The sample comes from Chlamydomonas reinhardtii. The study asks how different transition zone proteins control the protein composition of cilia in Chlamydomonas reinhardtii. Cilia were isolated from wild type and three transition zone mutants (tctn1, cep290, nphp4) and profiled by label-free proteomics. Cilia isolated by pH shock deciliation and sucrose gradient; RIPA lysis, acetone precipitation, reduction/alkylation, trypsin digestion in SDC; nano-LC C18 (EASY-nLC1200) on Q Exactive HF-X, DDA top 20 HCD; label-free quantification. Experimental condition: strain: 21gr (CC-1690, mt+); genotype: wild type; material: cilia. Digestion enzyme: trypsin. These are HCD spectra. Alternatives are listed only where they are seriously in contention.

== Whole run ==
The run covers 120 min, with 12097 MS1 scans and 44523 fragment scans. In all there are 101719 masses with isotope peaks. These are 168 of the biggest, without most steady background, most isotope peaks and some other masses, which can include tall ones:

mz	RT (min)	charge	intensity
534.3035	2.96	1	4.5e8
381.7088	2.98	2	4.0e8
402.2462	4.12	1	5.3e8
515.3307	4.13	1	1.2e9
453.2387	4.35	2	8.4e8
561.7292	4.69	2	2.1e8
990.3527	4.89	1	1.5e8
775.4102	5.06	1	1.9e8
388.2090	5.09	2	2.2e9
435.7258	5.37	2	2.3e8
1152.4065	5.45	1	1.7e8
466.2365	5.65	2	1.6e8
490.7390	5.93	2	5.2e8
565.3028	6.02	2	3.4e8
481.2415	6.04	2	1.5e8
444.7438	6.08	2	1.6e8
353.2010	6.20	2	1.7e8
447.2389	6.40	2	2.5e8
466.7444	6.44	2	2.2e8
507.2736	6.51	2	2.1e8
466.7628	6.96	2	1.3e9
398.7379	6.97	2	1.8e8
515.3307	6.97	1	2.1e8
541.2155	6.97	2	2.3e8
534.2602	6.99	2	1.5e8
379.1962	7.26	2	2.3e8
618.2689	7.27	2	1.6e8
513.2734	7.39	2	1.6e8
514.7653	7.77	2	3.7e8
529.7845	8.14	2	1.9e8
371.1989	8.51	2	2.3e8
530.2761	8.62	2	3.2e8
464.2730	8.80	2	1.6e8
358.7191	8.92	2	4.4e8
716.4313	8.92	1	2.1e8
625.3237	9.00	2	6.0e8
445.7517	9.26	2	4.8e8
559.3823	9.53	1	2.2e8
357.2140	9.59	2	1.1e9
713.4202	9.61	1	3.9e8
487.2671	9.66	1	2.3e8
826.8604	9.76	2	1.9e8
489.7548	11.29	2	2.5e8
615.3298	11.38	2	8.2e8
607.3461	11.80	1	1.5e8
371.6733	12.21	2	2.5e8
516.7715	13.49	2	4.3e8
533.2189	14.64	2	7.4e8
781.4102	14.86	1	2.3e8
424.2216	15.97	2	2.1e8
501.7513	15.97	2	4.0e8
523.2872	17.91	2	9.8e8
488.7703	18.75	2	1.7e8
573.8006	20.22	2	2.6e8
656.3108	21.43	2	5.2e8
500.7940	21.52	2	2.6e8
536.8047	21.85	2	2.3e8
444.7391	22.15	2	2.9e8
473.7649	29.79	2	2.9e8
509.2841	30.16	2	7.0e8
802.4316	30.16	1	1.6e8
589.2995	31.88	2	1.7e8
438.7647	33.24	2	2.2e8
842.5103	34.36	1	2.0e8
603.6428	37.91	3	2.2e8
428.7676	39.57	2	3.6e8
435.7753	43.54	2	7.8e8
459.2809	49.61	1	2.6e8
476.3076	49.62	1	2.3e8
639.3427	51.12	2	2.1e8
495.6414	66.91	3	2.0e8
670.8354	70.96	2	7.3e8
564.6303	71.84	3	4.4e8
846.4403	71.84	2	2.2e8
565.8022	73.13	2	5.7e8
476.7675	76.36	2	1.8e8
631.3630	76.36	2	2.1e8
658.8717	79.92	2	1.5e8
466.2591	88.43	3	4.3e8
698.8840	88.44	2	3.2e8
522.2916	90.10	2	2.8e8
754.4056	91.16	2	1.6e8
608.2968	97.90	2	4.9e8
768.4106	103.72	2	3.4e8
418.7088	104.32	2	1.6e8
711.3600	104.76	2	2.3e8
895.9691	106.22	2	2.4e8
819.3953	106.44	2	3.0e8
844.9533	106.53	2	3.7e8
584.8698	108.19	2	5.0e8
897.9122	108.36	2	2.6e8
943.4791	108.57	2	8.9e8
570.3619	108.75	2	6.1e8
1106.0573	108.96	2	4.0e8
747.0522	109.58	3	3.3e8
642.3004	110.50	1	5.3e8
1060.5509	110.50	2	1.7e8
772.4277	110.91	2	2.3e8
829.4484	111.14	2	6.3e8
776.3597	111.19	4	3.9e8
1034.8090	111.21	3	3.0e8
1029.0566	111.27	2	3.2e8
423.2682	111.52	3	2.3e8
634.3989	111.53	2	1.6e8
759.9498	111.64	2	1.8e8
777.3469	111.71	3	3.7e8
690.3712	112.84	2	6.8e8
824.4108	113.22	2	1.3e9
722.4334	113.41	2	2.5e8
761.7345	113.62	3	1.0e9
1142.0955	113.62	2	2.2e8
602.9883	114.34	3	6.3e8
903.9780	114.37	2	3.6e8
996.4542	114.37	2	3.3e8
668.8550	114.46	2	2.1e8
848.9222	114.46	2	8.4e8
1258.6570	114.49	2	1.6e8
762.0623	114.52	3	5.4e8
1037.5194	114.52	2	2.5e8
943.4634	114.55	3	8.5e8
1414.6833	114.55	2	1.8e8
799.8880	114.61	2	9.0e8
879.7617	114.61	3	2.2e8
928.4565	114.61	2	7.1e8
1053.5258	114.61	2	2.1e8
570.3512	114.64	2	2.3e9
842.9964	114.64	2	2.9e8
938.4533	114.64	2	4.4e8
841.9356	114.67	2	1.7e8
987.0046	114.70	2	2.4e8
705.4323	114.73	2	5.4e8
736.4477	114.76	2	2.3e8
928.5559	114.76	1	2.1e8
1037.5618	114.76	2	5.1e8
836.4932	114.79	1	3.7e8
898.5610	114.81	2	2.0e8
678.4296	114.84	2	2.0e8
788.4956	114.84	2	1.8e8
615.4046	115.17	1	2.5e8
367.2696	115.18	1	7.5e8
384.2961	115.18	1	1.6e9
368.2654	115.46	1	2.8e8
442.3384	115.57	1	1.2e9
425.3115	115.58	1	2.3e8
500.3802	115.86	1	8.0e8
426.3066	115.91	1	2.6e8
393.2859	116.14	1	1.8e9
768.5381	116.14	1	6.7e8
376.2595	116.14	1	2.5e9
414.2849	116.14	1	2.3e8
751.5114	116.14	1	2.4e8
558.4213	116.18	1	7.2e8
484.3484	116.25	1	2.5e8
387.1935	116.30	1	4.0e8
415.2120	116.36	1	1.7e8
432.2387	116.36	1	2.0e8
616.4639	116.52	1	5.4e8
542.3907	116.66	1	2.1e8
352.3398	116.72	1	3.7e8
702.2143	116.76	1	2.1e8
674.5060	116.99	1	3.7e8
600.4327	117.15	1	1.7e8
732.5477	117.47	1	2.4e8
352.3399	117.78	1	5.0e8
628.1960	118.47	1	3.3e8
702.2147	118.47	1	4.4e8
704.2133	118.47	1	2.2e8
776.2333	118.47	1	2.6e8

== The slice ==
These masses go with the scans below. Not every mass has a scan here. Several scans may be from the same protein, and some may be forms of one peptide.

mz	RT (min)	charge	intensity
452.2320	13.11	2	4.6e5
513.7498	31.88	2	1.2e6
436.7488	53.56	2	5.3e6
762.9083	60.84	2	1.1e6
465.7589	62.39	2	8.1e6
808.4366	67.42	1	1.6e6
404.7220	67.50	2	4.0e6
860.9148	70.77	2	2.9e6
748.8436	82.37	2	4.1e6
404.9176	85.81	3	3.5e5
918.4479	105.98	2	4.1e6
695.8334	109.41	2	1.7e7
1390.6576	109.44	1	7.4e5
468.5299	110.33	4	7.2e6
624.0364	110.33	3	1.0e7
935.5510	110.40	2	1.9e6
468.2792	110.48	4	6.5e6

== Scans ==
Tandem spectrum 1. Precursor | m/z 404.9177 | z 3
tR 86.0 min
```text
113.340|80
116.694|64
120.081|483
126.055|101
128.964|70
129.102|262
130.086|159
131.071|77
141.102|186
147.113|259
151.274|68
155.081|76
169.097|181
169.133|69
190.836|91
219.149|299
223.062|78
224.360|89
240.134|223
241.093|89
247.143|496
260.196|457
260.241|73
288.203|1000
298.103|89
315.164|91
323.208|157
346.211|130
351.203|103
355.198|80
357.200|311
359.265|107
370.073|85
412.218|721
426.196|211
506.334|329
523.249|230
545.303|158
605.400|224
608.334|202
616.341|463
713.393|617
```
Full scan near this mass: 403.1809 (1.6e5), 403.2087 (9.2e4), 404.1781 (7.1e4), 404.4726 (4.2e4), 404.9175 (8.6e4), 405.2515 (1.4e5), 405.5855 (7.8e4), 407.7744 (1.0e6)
Peak annotations: y1 +K = 147.11, y2 +L = 260.20, y3 +V = 359.27, y4 +F = 506.33, y5 +V = 605.40, b3 +KEP = 355.20, b4 +G = 412.22, b6 +PV = 608.33, y1-H2O = 129.10, y1-NH3 = 130.09, b2-H2O = 240.13, b3-H2O^2 = 169.10, int. VVF = 346.21, int. PGPV = 351.20, imm(F) = 120.08
Rank 1: KEPGPVVFVLK - very strong
Source protein: Uncharacterized protein (CHLRE_12g511050v5, A8IKR9)

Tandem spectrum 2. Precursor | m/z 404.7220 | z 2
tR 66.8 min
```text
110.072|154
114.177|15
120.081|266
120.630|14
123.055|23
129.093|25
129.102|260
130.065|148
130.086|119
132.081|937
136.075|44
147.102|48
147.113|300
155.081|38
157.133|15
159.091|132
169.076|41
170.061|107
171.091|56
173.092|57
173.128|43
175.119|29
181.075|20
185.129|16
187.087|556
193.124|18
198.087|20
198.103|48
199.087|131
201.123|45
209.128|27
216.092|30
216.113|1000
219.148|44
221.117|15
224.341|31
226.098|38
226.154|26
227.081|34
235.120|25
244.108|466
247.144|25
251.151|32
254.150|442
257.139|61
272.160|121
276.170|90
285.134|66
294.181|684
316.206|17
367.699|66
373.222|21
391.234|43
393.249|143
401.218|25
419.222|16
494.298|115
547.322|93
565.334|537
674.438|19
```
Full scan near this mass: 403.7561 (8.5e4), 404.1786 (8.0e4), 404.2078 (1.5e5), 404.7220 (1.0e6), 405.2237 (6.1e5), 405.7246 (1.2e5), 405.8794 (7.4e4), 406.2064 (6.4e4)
Peak annotations: y1 +K = 147.11, y2 +F = 294.18, y3 +V = 393.25, y4 +T = 494.30, y5 +A = 565.33, b2 +GW = 244.11, y1-H2O = 129.10, y1-NH3 = 130.09, y2-H2O = 276.17, y5-H2O = 547.32, y6-NH3^2 = 367.70, b2-H2O = 226.10, a2 = 216.11, int. AT-H2O = 155.08, int. AT = 173.09, int. TV-CO = 173.13, int. TV = 201.12, int. VF-CO = 219.15, int. VF = 247.14, int. ATV-H2O = 254.15, int. ATV = 272.16, imm(F) = 120.08, imm(W) = 159.09
Rank 1: GWATVFK - very strong
Source protein: Uncharacterized protein (CHLRE_12g511050v5, A8IKR9)

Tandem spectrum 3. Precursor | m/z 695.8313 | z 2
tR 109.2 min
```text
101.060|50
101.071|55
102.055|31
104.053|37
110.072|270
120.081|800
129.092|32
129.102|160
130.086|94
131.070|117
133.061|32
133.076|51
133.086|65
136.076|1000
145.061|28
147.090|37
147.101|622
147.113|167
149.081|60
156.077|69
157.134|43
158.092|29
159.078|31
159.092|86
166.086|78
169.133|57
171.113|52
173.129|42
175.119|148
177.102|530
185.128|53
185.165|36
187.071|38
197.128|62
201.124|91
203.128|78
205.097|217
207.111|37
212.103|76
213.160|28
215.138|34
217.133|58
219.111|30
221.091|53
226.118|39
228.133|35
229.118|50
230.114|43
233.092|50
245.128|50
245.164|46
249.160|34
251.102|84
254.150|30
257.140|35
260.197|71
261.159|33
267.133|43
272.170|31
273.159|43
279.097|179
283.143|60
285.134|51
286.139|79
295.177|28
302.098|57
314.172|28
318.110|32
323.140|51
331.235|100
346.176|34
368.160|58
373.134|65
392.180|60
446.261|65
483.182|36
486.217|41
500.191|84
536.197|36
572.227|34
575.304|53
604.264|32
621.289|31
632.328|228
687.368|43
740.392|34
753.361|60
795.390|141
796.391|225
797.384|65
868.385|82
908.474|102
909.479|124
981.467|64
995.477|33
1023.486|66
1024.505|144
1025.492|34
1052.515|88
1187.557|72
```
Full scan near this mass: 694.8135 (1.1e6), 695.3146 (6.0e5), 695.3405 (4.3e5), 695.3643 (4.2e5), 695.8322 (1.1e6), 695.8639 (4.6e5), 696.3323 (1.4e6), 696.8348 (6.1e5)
Peak annotations: y1 +K = 147.11, y2 +L = 260.20, y3 +A = 331.24, y4 +D = 446.26, y5 +E = 575.30, y6 +G = 632.33, y7 +Y = 795.39, y8 +L = 908.47, y9 +D = 1023.49, b2 +GF = 205.10, b3 +Y = 368.16, b4 +D = 483.18, y1-H2O = 129.10, y1-NH3 = 130.09, a2 = 177.10, int. GED = 302.10, int. GEDA = 373.13, int. YDL = 392.18, imm(E) = 102.06, imm(F) = 120.08, imm(Y) = 136.08
Rank 1: GFYDLYGEDALK - very strong
Source protein: Uncharacterized protein (CHLRE_12g511050v5, A8IKR9)

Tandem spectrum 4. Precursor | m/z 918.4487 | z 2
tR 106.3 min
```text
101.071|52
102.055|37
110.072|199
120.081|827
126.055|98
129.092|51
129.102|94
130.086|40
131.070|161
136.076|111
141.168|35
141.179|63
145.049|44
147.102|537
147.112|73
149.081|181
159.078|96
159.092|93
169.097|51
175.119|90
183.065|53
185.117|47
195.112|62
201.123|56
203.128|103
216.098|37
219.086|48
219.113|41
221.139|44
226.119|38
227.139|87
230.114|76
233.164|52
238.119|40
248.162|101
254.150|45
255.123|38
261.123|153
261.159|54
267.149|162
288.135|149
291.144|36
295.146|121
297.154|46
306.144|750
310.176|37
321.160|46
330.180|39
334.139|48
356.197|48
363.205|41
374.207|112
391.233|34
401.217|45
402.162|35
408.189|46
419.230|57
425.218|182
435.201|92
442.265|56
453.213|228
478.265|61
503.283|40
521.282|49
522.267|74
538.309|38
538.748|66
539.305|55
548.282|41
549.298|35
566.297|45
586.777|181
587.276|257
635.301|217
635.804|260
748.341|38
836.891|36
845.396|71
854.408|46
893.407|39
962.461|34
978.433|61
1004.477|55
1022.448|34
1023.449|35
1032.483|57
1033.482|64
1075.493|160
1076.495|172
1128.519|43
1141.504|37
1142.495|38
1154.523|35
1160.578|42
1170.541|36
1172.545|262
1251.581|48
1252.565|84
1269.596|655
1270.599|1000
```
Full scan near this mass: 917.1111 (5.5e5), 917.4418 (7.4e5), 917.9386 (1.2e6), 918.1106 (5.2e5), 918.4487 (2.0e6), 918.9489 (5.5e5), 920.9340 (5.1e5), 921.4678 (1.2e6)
Peak annotations: y1 +K = 147.11, y2 +T = 248.16, y6 = 748.34, y8 +TE = 978.43, y9 +P = 1075.49, y10 +P = 1172.55, y10^2 = 586.78, y11 +P = 1269.60, y11^2 = 635.30, b2 +SA = 159.08, b3 +F = 306.14, b4 +F = 453.21, b5 +L = 566.30, y1-H2O = 129.10, y1-NH3 = 130.09, y10-H2O = 1154.52, y11-H2O = 1251.58, y11-NH3 = 1252.57, b3-H2O = 288.14, b4-H2O = 435.20, b5-H2O = 548.28, a4 = 425.22, imm(Q) = 101.07, imm(E) = 102.06, imm(F) = 120.08, y10^2 M+1 = 587.28, y11^2 M+1 = 635.80, y9 M+1 = 1076.50, y11 M+1 = 1270.60
Rank 1: SAFFLPPPTEQNEETK at M+1 - very strong
Source protein: Uncharacterized protein (CHLRE_12g511050v5, A8IKR9)

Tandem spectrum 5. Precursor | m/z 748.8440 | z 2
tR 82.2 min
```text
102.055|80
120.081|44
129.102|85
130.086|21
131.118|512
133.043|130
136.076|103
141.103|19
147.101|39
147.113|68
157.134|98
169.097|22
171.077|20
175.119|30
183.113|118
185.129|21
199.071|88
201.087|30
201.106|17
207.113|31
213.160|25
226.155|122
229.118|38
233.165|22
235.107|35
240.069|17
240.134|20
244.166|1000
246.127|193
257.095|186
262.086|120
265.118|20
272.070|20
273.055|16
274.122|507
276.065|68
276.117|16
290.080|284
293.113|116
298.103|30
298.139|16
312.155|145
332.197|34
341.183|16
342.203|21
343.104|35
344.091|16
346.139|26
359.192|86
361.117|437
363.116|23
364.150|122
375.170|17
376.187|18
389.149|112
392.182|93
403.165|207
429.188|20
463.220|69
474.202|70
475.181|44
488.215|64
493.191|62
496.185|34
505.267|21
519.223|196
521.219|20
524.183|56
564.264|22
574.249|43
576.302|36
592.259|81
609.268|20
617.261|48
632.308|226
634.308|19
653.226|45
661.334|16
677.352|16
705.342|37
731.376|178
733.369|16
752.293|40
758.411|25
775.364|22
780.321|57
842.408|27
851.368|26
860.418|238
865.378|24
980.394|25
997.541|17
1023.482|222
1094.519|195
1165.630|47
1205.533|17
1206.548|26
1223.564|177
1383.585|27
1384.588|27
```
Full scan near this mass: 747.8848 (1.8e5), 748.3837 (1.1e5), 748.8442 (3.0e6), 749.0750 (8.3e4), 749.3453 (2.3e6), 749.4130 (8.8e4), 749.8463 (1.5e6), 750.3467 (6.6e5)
Peak annotations: y1 +K = 147.11, y2 +P = 244.17, y3 +D = 359.19, y4 +C(cam) = 519.22, y5 +L = 632.31, y6 +V = 731.38, y7 +E = 860.42, y8 +Y = 1023.48, y9 +A = 1094.52, y10 +E = 1223.56, y11 +C(cam) = 1383.59, b2 +IC(cam) = 274.12, b3 +E = 403.17, b4 +A = 474.20, b7 +YEV = 865.38, y1-H2O = 129.10, y1-NH3 = 130.09, y2-H2O = 226.16, y3-H2O = 341.18, y7-H2O = 842.41, a2 = 246.13, a3 = 375.17, int. EA = 201.09, int. AY-CO = 207.11, int. VL = 213.16, int. EV = 229.12, int. AY = 235.11, int. C(cam)E-CO = 262.09, int. YE-CO = 265.12, int. C(cam)E-H2O = 272.07, int. C(cam)D = 276.07, int. C(cam)E = 290.08, int. YE = 293.11, int. EVL = 342.20, int. C(cam)EA-H2O = 343.10, int. EAY-H2O = 346.14, int. C(cam)EA = 361.12, int. EAY = 364.15, int. LC(cam)D = 389.15, int. YEV = 392.18, int. AYEV = 463.22, int. VLC(cam)D = 488.22, int. EAYE = 493.19, int. YEVL = 505.27, int. C(cam)EAY = 524.18, imm(E) = 102.06, imm(C(cam)) = 133.04, imm(Y) = 136.08, y11 M+1 = 1384.59
Rank 1: IC(cam)EAYEVLC(cam)DPK - very strong
Source protein: Uncharacterized protein (CHLRE_12g511050v5, A8IKR9)

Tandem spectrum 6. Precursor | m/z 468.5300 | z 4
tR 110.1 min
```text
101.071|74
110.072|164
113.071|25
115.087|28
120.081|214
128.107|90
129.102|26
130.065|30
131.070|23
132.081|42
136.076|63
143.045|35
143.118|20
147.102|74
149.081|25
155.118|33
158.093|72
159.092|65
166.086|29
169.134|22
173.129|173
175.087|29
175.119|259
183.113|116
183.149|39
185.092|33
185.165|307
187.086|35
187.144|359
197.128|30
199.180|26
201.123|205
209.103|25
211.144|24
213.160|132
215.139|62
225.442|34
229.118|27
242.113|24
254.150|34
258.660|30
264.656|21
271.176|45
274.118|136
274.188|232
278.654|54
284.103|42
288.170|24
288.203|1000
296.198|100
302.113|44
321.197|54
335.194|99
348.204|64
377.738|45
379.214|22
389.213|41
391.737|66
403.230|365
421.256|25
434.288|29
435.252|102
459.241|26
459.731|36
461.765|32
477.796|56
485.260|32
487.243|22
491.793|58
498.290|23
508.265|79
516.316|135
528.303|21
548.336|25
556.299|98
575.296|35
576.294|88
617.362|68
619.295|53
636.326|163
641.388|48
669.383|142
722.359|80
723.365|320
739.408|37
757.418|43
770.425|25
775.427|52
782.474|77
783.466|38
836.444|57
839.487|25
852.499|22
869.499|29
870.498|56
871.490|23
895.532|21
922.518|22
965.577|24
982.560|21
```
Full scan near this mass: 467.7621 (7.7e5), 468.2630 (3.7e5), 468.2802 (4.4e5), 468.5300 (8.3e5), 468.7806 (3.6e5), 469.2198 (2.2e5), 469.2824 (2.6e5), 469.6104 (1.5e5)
Peak annotations: y1 +R = 175.12, y2 +I = 288.20, y3 +D = 403.23, y4 +L = 516.32, y4^2 = 258.66, y5 +T = 617.36, y7 +GT = 775.43, b2 +VT = 201.12, b8 = 869.50, b8^2 = 435.25, b9^2 +L = 491.79, b10^2 +I = 548.34, b15^3 = 528.30, y1-NH3 = 158.09, y2-NH3 = 271.18, y7-H2O = 757.42, y7-H2O^2 = 379.21, y8-H2O = 870.50, y8-NH3 = 871.49, b2-H2O = 183.11, b3-H2O = 296.20, b16-H2O^2 = 839.49, a2 = 173.13, int. LP-CO = 183.15, int. TL-CO = 187.14, int. TL-H2O = 197.13, int. HA = 209.10, int. LP = 211.14, int. TL = 215.14, int. LD = 229.12, int. PLH = 348.20, int. PLHH = 485.26, int. PLHHA = 556.30, int. PLHHAL = 669.38, imm(H) = 110.07
Rank 1: VTLPLHHALIGTTLDIR at M+1 - very strong
Source protein: Uncharacterized protein (CHLRE_12g511050v5, A8IKR9)

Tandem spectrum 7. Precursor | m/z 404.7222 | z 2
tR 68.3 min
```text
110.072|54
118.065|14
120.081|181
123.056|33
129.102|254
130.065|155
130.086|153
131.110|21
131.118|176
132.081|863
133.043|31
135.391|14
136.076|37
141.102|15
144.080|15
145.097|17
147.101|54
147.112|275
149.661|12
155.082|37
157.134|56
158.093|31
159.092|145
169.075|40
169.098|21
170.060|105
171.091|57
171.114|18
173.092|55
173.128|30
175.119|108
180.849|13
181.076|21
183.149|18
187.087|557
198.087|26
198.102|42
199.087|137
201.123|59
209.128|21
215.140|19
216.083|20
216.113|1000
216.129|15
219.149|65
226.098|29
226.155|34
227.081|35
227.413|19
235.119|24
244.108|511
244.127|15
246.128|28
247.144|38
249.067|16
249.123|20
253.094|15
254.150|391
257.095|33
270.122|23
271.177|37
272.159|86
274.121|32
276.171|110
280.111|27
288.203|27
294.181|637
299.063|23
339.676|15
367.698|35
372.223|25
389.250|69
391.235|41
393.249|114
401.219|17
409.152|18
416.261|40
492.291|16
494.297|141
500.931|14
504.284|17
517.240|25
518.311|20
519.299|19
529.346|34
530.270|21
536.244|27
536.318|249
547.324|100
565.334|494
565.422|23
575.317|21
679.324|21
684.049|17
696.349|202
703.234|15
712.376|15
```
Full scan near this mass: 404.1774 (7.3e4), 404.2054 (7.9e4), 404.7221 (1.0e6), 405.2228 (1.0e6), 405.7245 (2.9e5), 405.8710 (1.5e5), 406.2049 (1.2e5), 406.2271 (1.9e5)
The same precursor as scan 2, but 2 min later. The peaks in common include scan 2's b2, y1, y2, y3, y4 and y5.
Peak annotations: y1 +K = 147.11, y2 +F = 294.18, y3 +V = 393.25, y4 +T = 494.30, y5 +A = 565.33, b2 +GW = 244.11, y1-H2O = 129.10, y1-NH3 = 130.09, y2-H2O = 276.17, y5-H2O = 547.32, y6-NH3^2 = 367.70, b2-H2O = 226.10, a2 = 216.11, int. AT-CO = 145.10, int. AT-H2O = 155.08, int. AT = 173.09, int. TV-CO = 173.13, int. TV = 201.12, int. VF-CO = 219.15, int. VF = 247.14, int. ATV-H2O = 254.15, int. ATV = 272.16, imm(F) = 120.08, imm(W) = 159.09
Rank 1: GWATVFK - very strong
Source protein: Uncharacterized protein (CHLRE_12g511050v5, A8IKR9)

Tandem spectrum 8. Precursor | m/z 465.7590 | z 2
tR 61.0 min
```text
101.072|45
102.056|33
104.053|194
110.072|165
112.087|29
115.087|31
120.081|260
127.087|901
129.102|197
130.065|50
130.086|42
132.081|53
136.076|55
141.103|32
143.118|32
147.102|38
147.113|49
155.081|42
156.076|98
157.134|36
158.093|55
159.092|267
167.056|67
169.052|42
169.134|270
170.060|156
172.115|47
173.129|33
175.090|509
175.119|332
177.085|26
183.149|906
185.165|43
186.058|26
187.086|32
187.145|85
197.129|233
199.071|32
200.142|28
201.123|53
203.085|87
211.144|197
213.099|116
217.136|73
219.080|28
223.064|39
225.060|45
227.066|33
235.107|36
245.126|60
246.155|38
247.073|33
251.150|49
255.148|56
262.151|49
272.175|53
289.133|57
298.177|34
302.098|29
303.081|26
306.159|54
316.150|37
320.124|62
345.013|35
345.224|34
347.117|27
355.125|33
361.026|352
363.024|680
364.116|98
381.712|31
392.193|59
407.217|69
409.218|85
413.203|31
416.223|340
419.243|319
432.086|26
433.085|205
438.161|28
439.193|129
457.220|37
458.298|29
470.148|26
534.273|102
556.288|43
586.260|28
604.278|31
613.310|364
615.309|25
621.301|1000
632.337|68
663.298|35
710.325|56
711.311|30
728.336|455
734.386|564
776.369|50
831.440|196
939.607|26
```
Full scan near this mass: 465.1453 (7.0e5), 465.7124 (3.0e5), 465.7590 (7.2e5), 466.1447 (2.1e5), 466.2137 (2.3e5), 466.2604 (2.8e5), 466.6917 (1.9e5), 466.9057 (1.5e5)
Peak annotations: y1 +R = 175.12, y2 +M = 306.16, y3 +I = 419.24, y4 +D = 534.27, y5 +S = 621.30, y6 +I = 734.39, y7 +P = 831.44, y7^2 = 416.22, b2 +VP = 197.13, y1-NH3 = 158.09, y2-NH3 = 289.13, y5-NH3 = 604.28, y7-H2O^2 = 407.22, a2 = 169.13, int. PIS = 298.18, int. ISD = 316.15, int. PISD = 413.20, imm(M) = 104.05, imm(R-NH3) = 112.09
Rank 1: VPISDIMR - very strong
Source protein: Uncharacterized protein (CHLRE_12g511050v5, A8IKR9)

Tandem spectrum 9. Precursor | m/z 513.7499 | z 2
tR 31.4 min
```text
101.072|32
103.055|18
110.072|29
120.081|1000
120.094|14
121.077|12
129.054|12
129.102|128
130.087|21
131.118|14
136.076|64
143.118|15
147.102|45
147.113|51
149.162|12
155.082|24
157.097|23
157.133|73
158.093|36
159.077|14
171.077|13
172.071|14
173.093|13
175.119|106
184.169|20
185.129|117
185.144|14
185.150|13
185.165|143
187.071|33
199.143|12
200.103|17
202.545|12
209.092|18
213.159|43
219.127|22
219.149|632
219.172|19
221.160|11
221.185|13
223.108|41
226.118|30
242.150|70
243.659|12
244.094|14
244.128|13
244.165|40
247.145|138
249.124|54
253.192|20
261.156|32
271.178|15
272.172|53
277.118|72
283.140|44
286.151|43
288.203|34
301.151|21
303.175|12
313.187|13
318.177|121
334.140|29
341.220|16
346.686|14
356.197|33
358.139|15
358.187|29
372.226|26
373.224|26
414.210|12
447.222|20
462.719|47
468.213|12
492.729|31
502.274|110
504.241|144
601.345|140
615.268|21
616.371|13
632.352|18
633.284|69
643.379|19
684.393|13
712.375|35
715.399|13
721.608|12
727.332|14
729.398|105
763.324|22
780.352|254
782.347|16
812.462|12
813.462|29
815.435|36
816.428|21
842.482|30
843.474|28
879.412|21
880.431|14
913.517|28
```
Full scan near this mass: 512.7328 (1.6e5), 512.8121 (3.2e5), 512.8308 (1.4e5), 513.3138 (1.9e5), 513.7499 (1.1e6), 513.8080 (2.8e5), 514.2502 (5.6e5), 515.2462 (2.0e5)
Peak annotations: y1 +K = 147.11, y2 +N = 261.16, y3 +G = 318.18, y4 +E = 447.22, y5 +G = 504.24, y6 +E = 633.28, y7 +F = 780.35, y8 +V = 879.41, b2 +FV = 247.15, y1-H2O = 129.10, y1-NH3 = 130.09, y2-NH3 = 244.13, y3-NH3 = 301.15, y6-H2O = 615.27, y7-NH3 = 763.32, a2 = 219.15, int. EG-CO = 159.08, int. GN = 172.07, int. EG = 187.07, int. GEG = 244.09, int. FE-CO = 249.12, int. FE = 277.12, int. FEG = 334.14, imm(F) = 120.08
Rank 1: FVFEGEGNK - very strong
Source protein: Uncharacterized protein (CHLRE_12g511050v5, A8IKR9)
Probably co-isolated: LAIQVAQQR, 2+, precursor 513.81. Ions: y1 = 175.12, b2 = 185.13, y4 = 502.27, y5 = 601.35, y6 = 729.40, y7 = 842.48, y8 = 913.52

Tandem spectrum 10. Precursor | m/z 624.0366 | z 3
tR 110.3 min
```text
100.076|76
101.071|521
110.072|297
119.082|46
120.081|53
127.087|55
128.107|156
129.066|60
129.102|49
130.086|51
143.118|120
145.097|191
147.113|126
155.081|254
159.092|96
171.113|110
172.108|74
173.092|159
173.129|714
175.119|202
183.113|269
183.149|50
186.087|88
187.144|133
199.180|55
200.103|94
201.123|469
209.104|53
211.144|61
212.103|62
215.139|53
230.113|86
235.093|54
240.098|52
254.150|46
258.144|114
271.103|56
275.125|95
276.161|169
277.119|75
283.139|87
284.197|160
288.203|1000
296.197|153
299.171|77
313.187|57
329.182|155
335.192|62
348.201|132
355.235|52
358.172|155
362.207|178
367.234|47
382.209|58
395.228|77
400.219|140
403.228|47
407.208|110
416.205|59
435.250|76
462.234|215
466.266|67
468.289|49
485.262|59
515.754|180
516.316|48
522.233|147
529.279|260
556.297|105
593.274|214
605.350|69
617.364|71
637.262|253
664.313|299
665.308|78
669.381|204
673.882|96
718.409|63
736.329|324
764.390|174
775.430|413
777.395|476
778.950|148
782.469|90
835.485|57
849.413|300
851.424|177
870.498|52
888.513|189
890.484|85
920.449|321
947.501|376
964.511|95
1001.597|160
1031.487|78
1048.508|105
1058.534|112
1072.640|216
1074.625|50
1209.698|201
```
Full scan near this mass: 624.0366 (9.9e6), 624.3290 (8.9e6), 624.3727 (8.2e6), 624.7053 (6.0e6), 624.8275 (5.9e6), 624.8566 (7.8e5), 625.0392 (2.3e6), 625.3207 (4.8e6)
Peak annotations: y1 +R = 175.12, y2 +I = 288.20, y3 +D = 403.23, y4 +L = 516.32, y5 +T = 617.36, y6 +T = 718.41, y7 +G = 775.43, y8 +I = 888.51, y9 +L = 1001.60, y10 +A = 1072.64, y11 +H = 1209.70, y11^2 = 605.35, y12^2 +H = 673.88, y14^2 +PL = 778.95, y15^2 +L = 835.49, b2 +VT = 201.12, b8^2 = 435.25, y8-H2O = 870.50, b2-H2O = 183.11, b3-H2O = 296.20, a2 = 173.13, int. LIG = 284.20, int. PLH = 348.20, int. ALIG = 355.24, int. PLHH = 485.26, int. PLHHA = 556.30, int. PLHHAL = 669.38, imm(H) = 110.07
Rank 1: VTLPLHHALIGTTLDIR - very strong
Source protein: Uncharacterized protein (CHLRE_12g511050v5, A8IKR9)
Probably co-isolated: ATQGILAMWEK, 2+, precursor 624.33. Ions: y1 = 147.11, b2 = 173.09, b4 = 358.17, y3 = 462.23, y4 = 593.27, y5 = 664.31, y6 = 777.40, y7 = 890.48, y8 = 947.50

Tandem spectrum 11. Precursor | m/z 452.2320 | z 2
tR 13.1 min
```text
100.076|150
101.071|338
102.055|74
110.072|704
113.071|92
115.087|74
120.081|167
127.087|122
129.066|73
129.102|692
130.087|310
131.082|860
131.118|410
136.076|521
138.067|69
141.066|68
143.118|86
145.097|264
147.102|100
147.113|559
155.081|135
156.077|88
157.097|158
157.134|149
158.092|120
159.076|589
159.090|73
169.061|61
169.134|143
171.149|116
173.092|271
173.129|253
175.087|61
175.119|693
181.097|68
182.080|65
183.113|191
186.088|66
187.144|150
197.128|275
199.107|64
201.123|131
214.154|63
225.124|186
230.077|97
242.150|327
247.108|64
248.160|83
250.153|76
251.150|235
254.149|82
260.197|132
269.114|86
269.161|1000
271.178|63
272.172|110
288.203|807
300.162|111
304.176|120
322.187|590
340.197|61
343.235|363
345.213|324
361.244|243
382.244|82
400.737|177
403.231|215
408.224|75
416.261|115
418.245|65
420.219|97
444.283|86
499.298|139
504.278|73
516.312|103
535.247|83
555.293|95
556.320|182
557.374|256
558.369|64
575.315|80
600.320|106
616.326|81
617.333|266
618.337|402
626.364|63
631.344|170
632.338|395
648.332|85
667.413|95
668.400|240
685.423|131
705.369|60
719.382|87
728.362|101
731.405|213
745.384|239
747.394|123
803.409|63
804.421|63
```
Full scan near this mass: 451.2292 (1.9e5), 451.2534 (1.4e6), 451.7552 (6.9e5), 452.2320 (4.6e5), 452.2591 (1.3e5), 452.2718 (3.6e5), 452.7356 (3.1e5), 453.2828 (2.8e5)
Peak annotations: y1 +R = 175.12, y2 +I = 288.20, y3 +D = 403.23, y4 +I = 516.31, y5 +D = 631.34, y6 +N = 745.38, b2 +SA = 159.08, y1-NH3 = 158.09, y2-NH3 = 271.18, y6-NH3 = 728.36, b2-H2O = 141.07, a2 = 131.08
Rank 1: SANDIDIR - very strong
Source protein: Uncharacterized protein (CHLRE_12g511050v5, A8IKR9)

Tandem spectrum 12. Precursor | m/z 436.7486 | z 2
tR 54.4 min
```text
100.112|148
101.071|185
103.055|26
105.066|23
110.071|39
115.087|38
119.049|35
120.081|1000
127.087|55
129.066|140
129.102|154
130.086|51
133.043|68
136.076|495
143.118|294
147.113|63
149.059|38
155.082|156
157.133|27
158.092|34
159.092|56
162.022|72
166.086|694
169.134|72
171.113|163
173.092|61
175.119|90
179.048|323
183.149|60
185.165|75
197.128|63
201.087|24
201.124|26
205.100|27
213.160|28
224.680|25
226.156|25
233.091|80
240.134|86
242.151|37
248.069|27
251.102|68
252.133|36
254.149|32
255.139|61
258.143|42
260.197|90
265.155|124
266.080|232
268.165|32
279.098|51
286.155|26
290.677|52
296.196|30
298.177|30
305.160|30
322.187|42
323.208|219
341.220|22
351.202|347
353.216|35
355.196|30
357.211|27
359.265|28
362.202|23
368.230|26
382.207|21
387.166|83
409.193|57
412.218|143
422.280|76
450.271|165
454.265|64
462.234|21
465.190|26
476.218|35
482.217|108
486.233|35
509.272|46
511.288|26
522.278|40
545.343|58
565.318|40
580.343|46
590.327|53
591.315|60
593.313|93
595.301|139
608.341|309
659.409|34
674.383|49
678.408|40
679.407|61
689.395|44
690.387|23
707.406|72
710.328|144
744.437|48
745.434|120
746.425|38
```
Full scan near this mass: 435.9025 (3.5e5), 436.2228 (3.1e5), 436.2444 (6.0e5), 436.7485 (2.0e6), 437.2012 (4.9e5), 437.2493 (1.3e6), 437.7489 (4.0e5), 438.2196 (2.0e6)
Against scan 1, the neutral mass is about 340.25 Da lighter. The peaks in common include that scan's b3, b4 and b6. Shifted by that mass: scan 1's y4 to 166.09 (y1 here), y5 to 265.16 (y2 here).
Peak annotations: y1 +F = 166.09, y2 +V = 265.16, b2 +KE = 258.14, b3 +P = 355.20, b4 +G = 412.22, b5 +P = 509.27, b5^2 = 255.14, b6 +V = 608.34, b7 +V = 707.41, b2-H2O = 240.13, b6-H2O = 590.33, b6-NH3 = 591.32, b7-H2O = 689.40, b7-NH3 = 690.39, a6 = 580.34, int. PGP = 252.13, int. GPV = 254.15, int. PVV = 296.20, int. PGPV = 351.20, int. GPVV = 353.22, int. PGPVV = 450.27, imm(F) = 120.08
Rank 1: KEPGPVVF - very strong
Source protein: Uncharacterized protein (CHLRE_12g511050v5, A8IKR9)

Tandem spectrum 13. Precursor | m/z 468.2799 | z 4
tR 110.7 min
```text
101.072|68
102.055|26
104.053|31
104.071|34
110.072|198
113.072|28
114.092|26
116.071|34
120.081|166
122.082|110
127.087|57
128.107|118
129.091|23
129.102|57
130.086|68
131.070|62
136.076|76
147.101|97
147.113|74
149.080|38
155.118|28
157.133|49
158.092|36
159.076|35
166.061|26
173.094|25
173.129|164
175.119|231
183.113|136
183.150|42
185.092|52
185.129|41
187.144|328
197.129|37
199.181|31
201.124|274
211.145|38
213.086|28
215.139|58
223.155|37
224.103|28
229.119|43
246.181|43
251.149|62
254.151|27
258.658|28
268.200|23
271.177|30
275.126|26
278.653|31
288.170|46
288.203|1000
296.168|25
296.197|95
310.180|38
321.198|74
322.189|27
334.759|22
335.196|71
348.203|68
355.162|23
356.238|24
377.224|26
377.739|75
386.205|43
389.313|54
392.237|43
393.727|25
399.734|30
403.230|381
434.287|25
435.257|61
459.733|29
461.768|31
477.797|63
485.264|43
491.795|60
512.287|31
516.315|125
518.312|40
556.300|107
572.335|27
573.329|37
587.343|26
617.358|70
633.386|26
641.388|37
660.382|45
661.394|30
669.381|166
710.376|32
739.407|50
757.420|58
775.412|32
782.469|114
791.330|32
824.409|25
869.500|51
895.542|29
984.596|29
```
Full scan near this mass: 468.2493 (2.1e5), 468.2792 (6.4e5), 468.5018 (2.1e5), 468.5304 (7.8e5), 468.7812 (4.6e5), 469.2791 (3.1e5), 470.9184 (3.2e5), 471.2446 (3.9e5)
The same neutral mass as scan 10, at another charge and at about the same time. Recurring here: scan 10's b2, b8^2, y1, y2, y3, y4 and y5.
Peak annotations: y1 +R = 175.12, y2 +I = 288.20, y3 +D = 403.23, y4 +L = 516.32, y4^2 = 258.66, y5 +T = 617.36, b2 +VT = 201.12, b7^2 = 399.73, b8 +A = 869.50, b8^2 = 435.26, b9^2 +L = 491.80, y1-NH3 = 158.09, y2-NH3 = 271.18, y3-NH3 = 386.21, y7-H2O = 757.42, b2-H2O = 183.11, b3-H2O = 296.20, a2 = 173.13, int. AL-CO = 157.13, int. GT = 159.08, int. LP-CO = 183.15, int. AL = 185.13, int. TL-CO = 187.14, int. TL-H2O = 197.13, int. LP = 211.15, int. TL = 215.14, int. LH-CO = 223.16, int. LD = 229.12, int. LH = 251.15, int. HH = 275.13, int. HAL = 322.19, int. PLH = 348.20, int. PLHH = 485.26, int. PLHHA = 556.30, int. PLHHAL = 669.38, imm(H) = 110.07
Rank 1: VTLPLHHALIGTTLDIR - very strong
Source protein: Uncharacterized protein (CHLRE_12g511050v5, A8IKR9)

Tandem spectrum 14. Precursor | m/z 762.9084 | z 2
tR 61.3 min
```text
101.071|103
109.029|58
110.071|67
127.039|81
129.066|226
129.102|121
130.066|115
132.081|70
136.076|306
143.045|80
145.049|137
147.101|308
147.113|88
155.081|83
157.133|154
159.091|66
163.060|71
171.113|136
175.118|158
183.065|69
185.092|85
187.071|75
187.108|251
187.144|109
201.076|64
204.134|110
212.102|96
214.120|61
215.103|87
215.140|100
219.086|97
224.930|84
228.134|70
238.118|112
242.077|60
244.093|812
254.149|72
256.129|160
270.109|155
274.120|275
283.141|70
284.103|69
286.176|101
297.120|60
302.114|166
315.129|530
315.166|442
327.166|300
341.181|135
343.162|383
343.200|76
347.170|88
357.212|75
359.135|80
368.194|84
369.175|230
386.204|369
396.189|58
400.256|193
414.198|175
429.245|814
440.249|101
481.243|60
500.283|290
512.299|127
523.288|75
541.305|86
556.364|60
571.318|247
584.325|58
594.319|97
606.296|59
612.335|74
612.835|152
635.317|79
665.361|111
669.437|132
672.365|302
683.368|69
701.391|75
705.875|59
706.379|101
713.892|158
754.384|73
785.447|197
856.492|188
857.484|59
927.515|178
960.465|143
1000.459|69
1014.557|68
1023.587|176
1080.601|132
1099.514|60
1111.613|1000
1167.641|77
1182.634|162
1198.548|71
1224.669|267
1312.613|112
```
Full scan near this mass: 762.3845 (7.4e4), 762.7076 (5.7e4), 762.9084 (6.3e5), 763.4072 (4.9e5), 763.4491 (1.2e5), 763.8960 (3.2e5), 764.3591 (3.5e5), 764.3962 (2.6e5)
Peak annotations: no assignments
Rank 1: no reliable match

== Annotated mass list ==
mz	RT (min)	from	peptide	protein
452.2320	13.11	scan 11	SANDIDIR	Uncharacterized protein (A8IKR9)
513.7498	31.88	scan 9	FVFEGEGNK	Uncharacterized protein (A8IKR9)
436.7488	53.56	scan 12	KEPGPVVF	Uncharacterized protein (A8IKR9)
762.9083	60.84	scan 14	unlabelled	-
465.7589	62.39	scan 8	VPISDIMR	Uncharacterized protein (A8IKR9)
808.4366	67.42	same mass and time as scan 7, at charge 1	GWATVFK	Uncharacterized protein (A8IKR9)
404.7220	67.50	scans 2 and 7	GWATVFK	Uncharacterized protein (A8IKR9)
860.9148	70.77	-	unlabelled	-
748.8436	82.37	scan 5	IC(cam)EAYEVLC(cam)DPK	Uncharacterized protein (A8IKR9)
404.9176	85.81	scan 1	KEPGPVVFVLK	Uncharacterized protein (A8IKR9)
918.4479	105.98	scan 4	SAFFLPPPTEQNEETK at M+1	Uncharacterized protein (A8IKR9)
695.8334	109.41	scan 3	GFYDLYGEDALK	Uncharacterized protein (A8IKR9)
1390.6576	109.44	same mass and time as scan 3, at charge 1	GFYDLYGEDALK	Uncharacterized protein (A8IKR9)
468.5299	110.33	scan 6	VTLPLHHALIGTTLDIR at M+1	Uncharacterized protein (A8IKR9)
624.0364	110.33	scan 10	VTLPLHHALIGTTLDIR	Uncharacterized protein (A8IKR9)
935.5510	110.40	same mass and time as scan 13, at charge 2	VTLPLHHALIGTTLDIR	Uncharacterized protein (A8IKR9)
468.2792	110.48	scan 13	VTLPLHHALIGTTLDIR	Uncharacterized protein (A8IKR9)

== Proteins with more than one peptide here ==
- Scans 1, 2, 3, 4, 5, 6, 7, 8, 9, 10, 11, 12 and 13: 10 peptides of Uncharacterized protein (CHLRE_12g511050v5, A8IKR9). These scans cover residues 16-23, 50-61, 64-75, 190-198, 202-212, 230-246, 255-262, 308-323 and 339-345 of its 346 residues.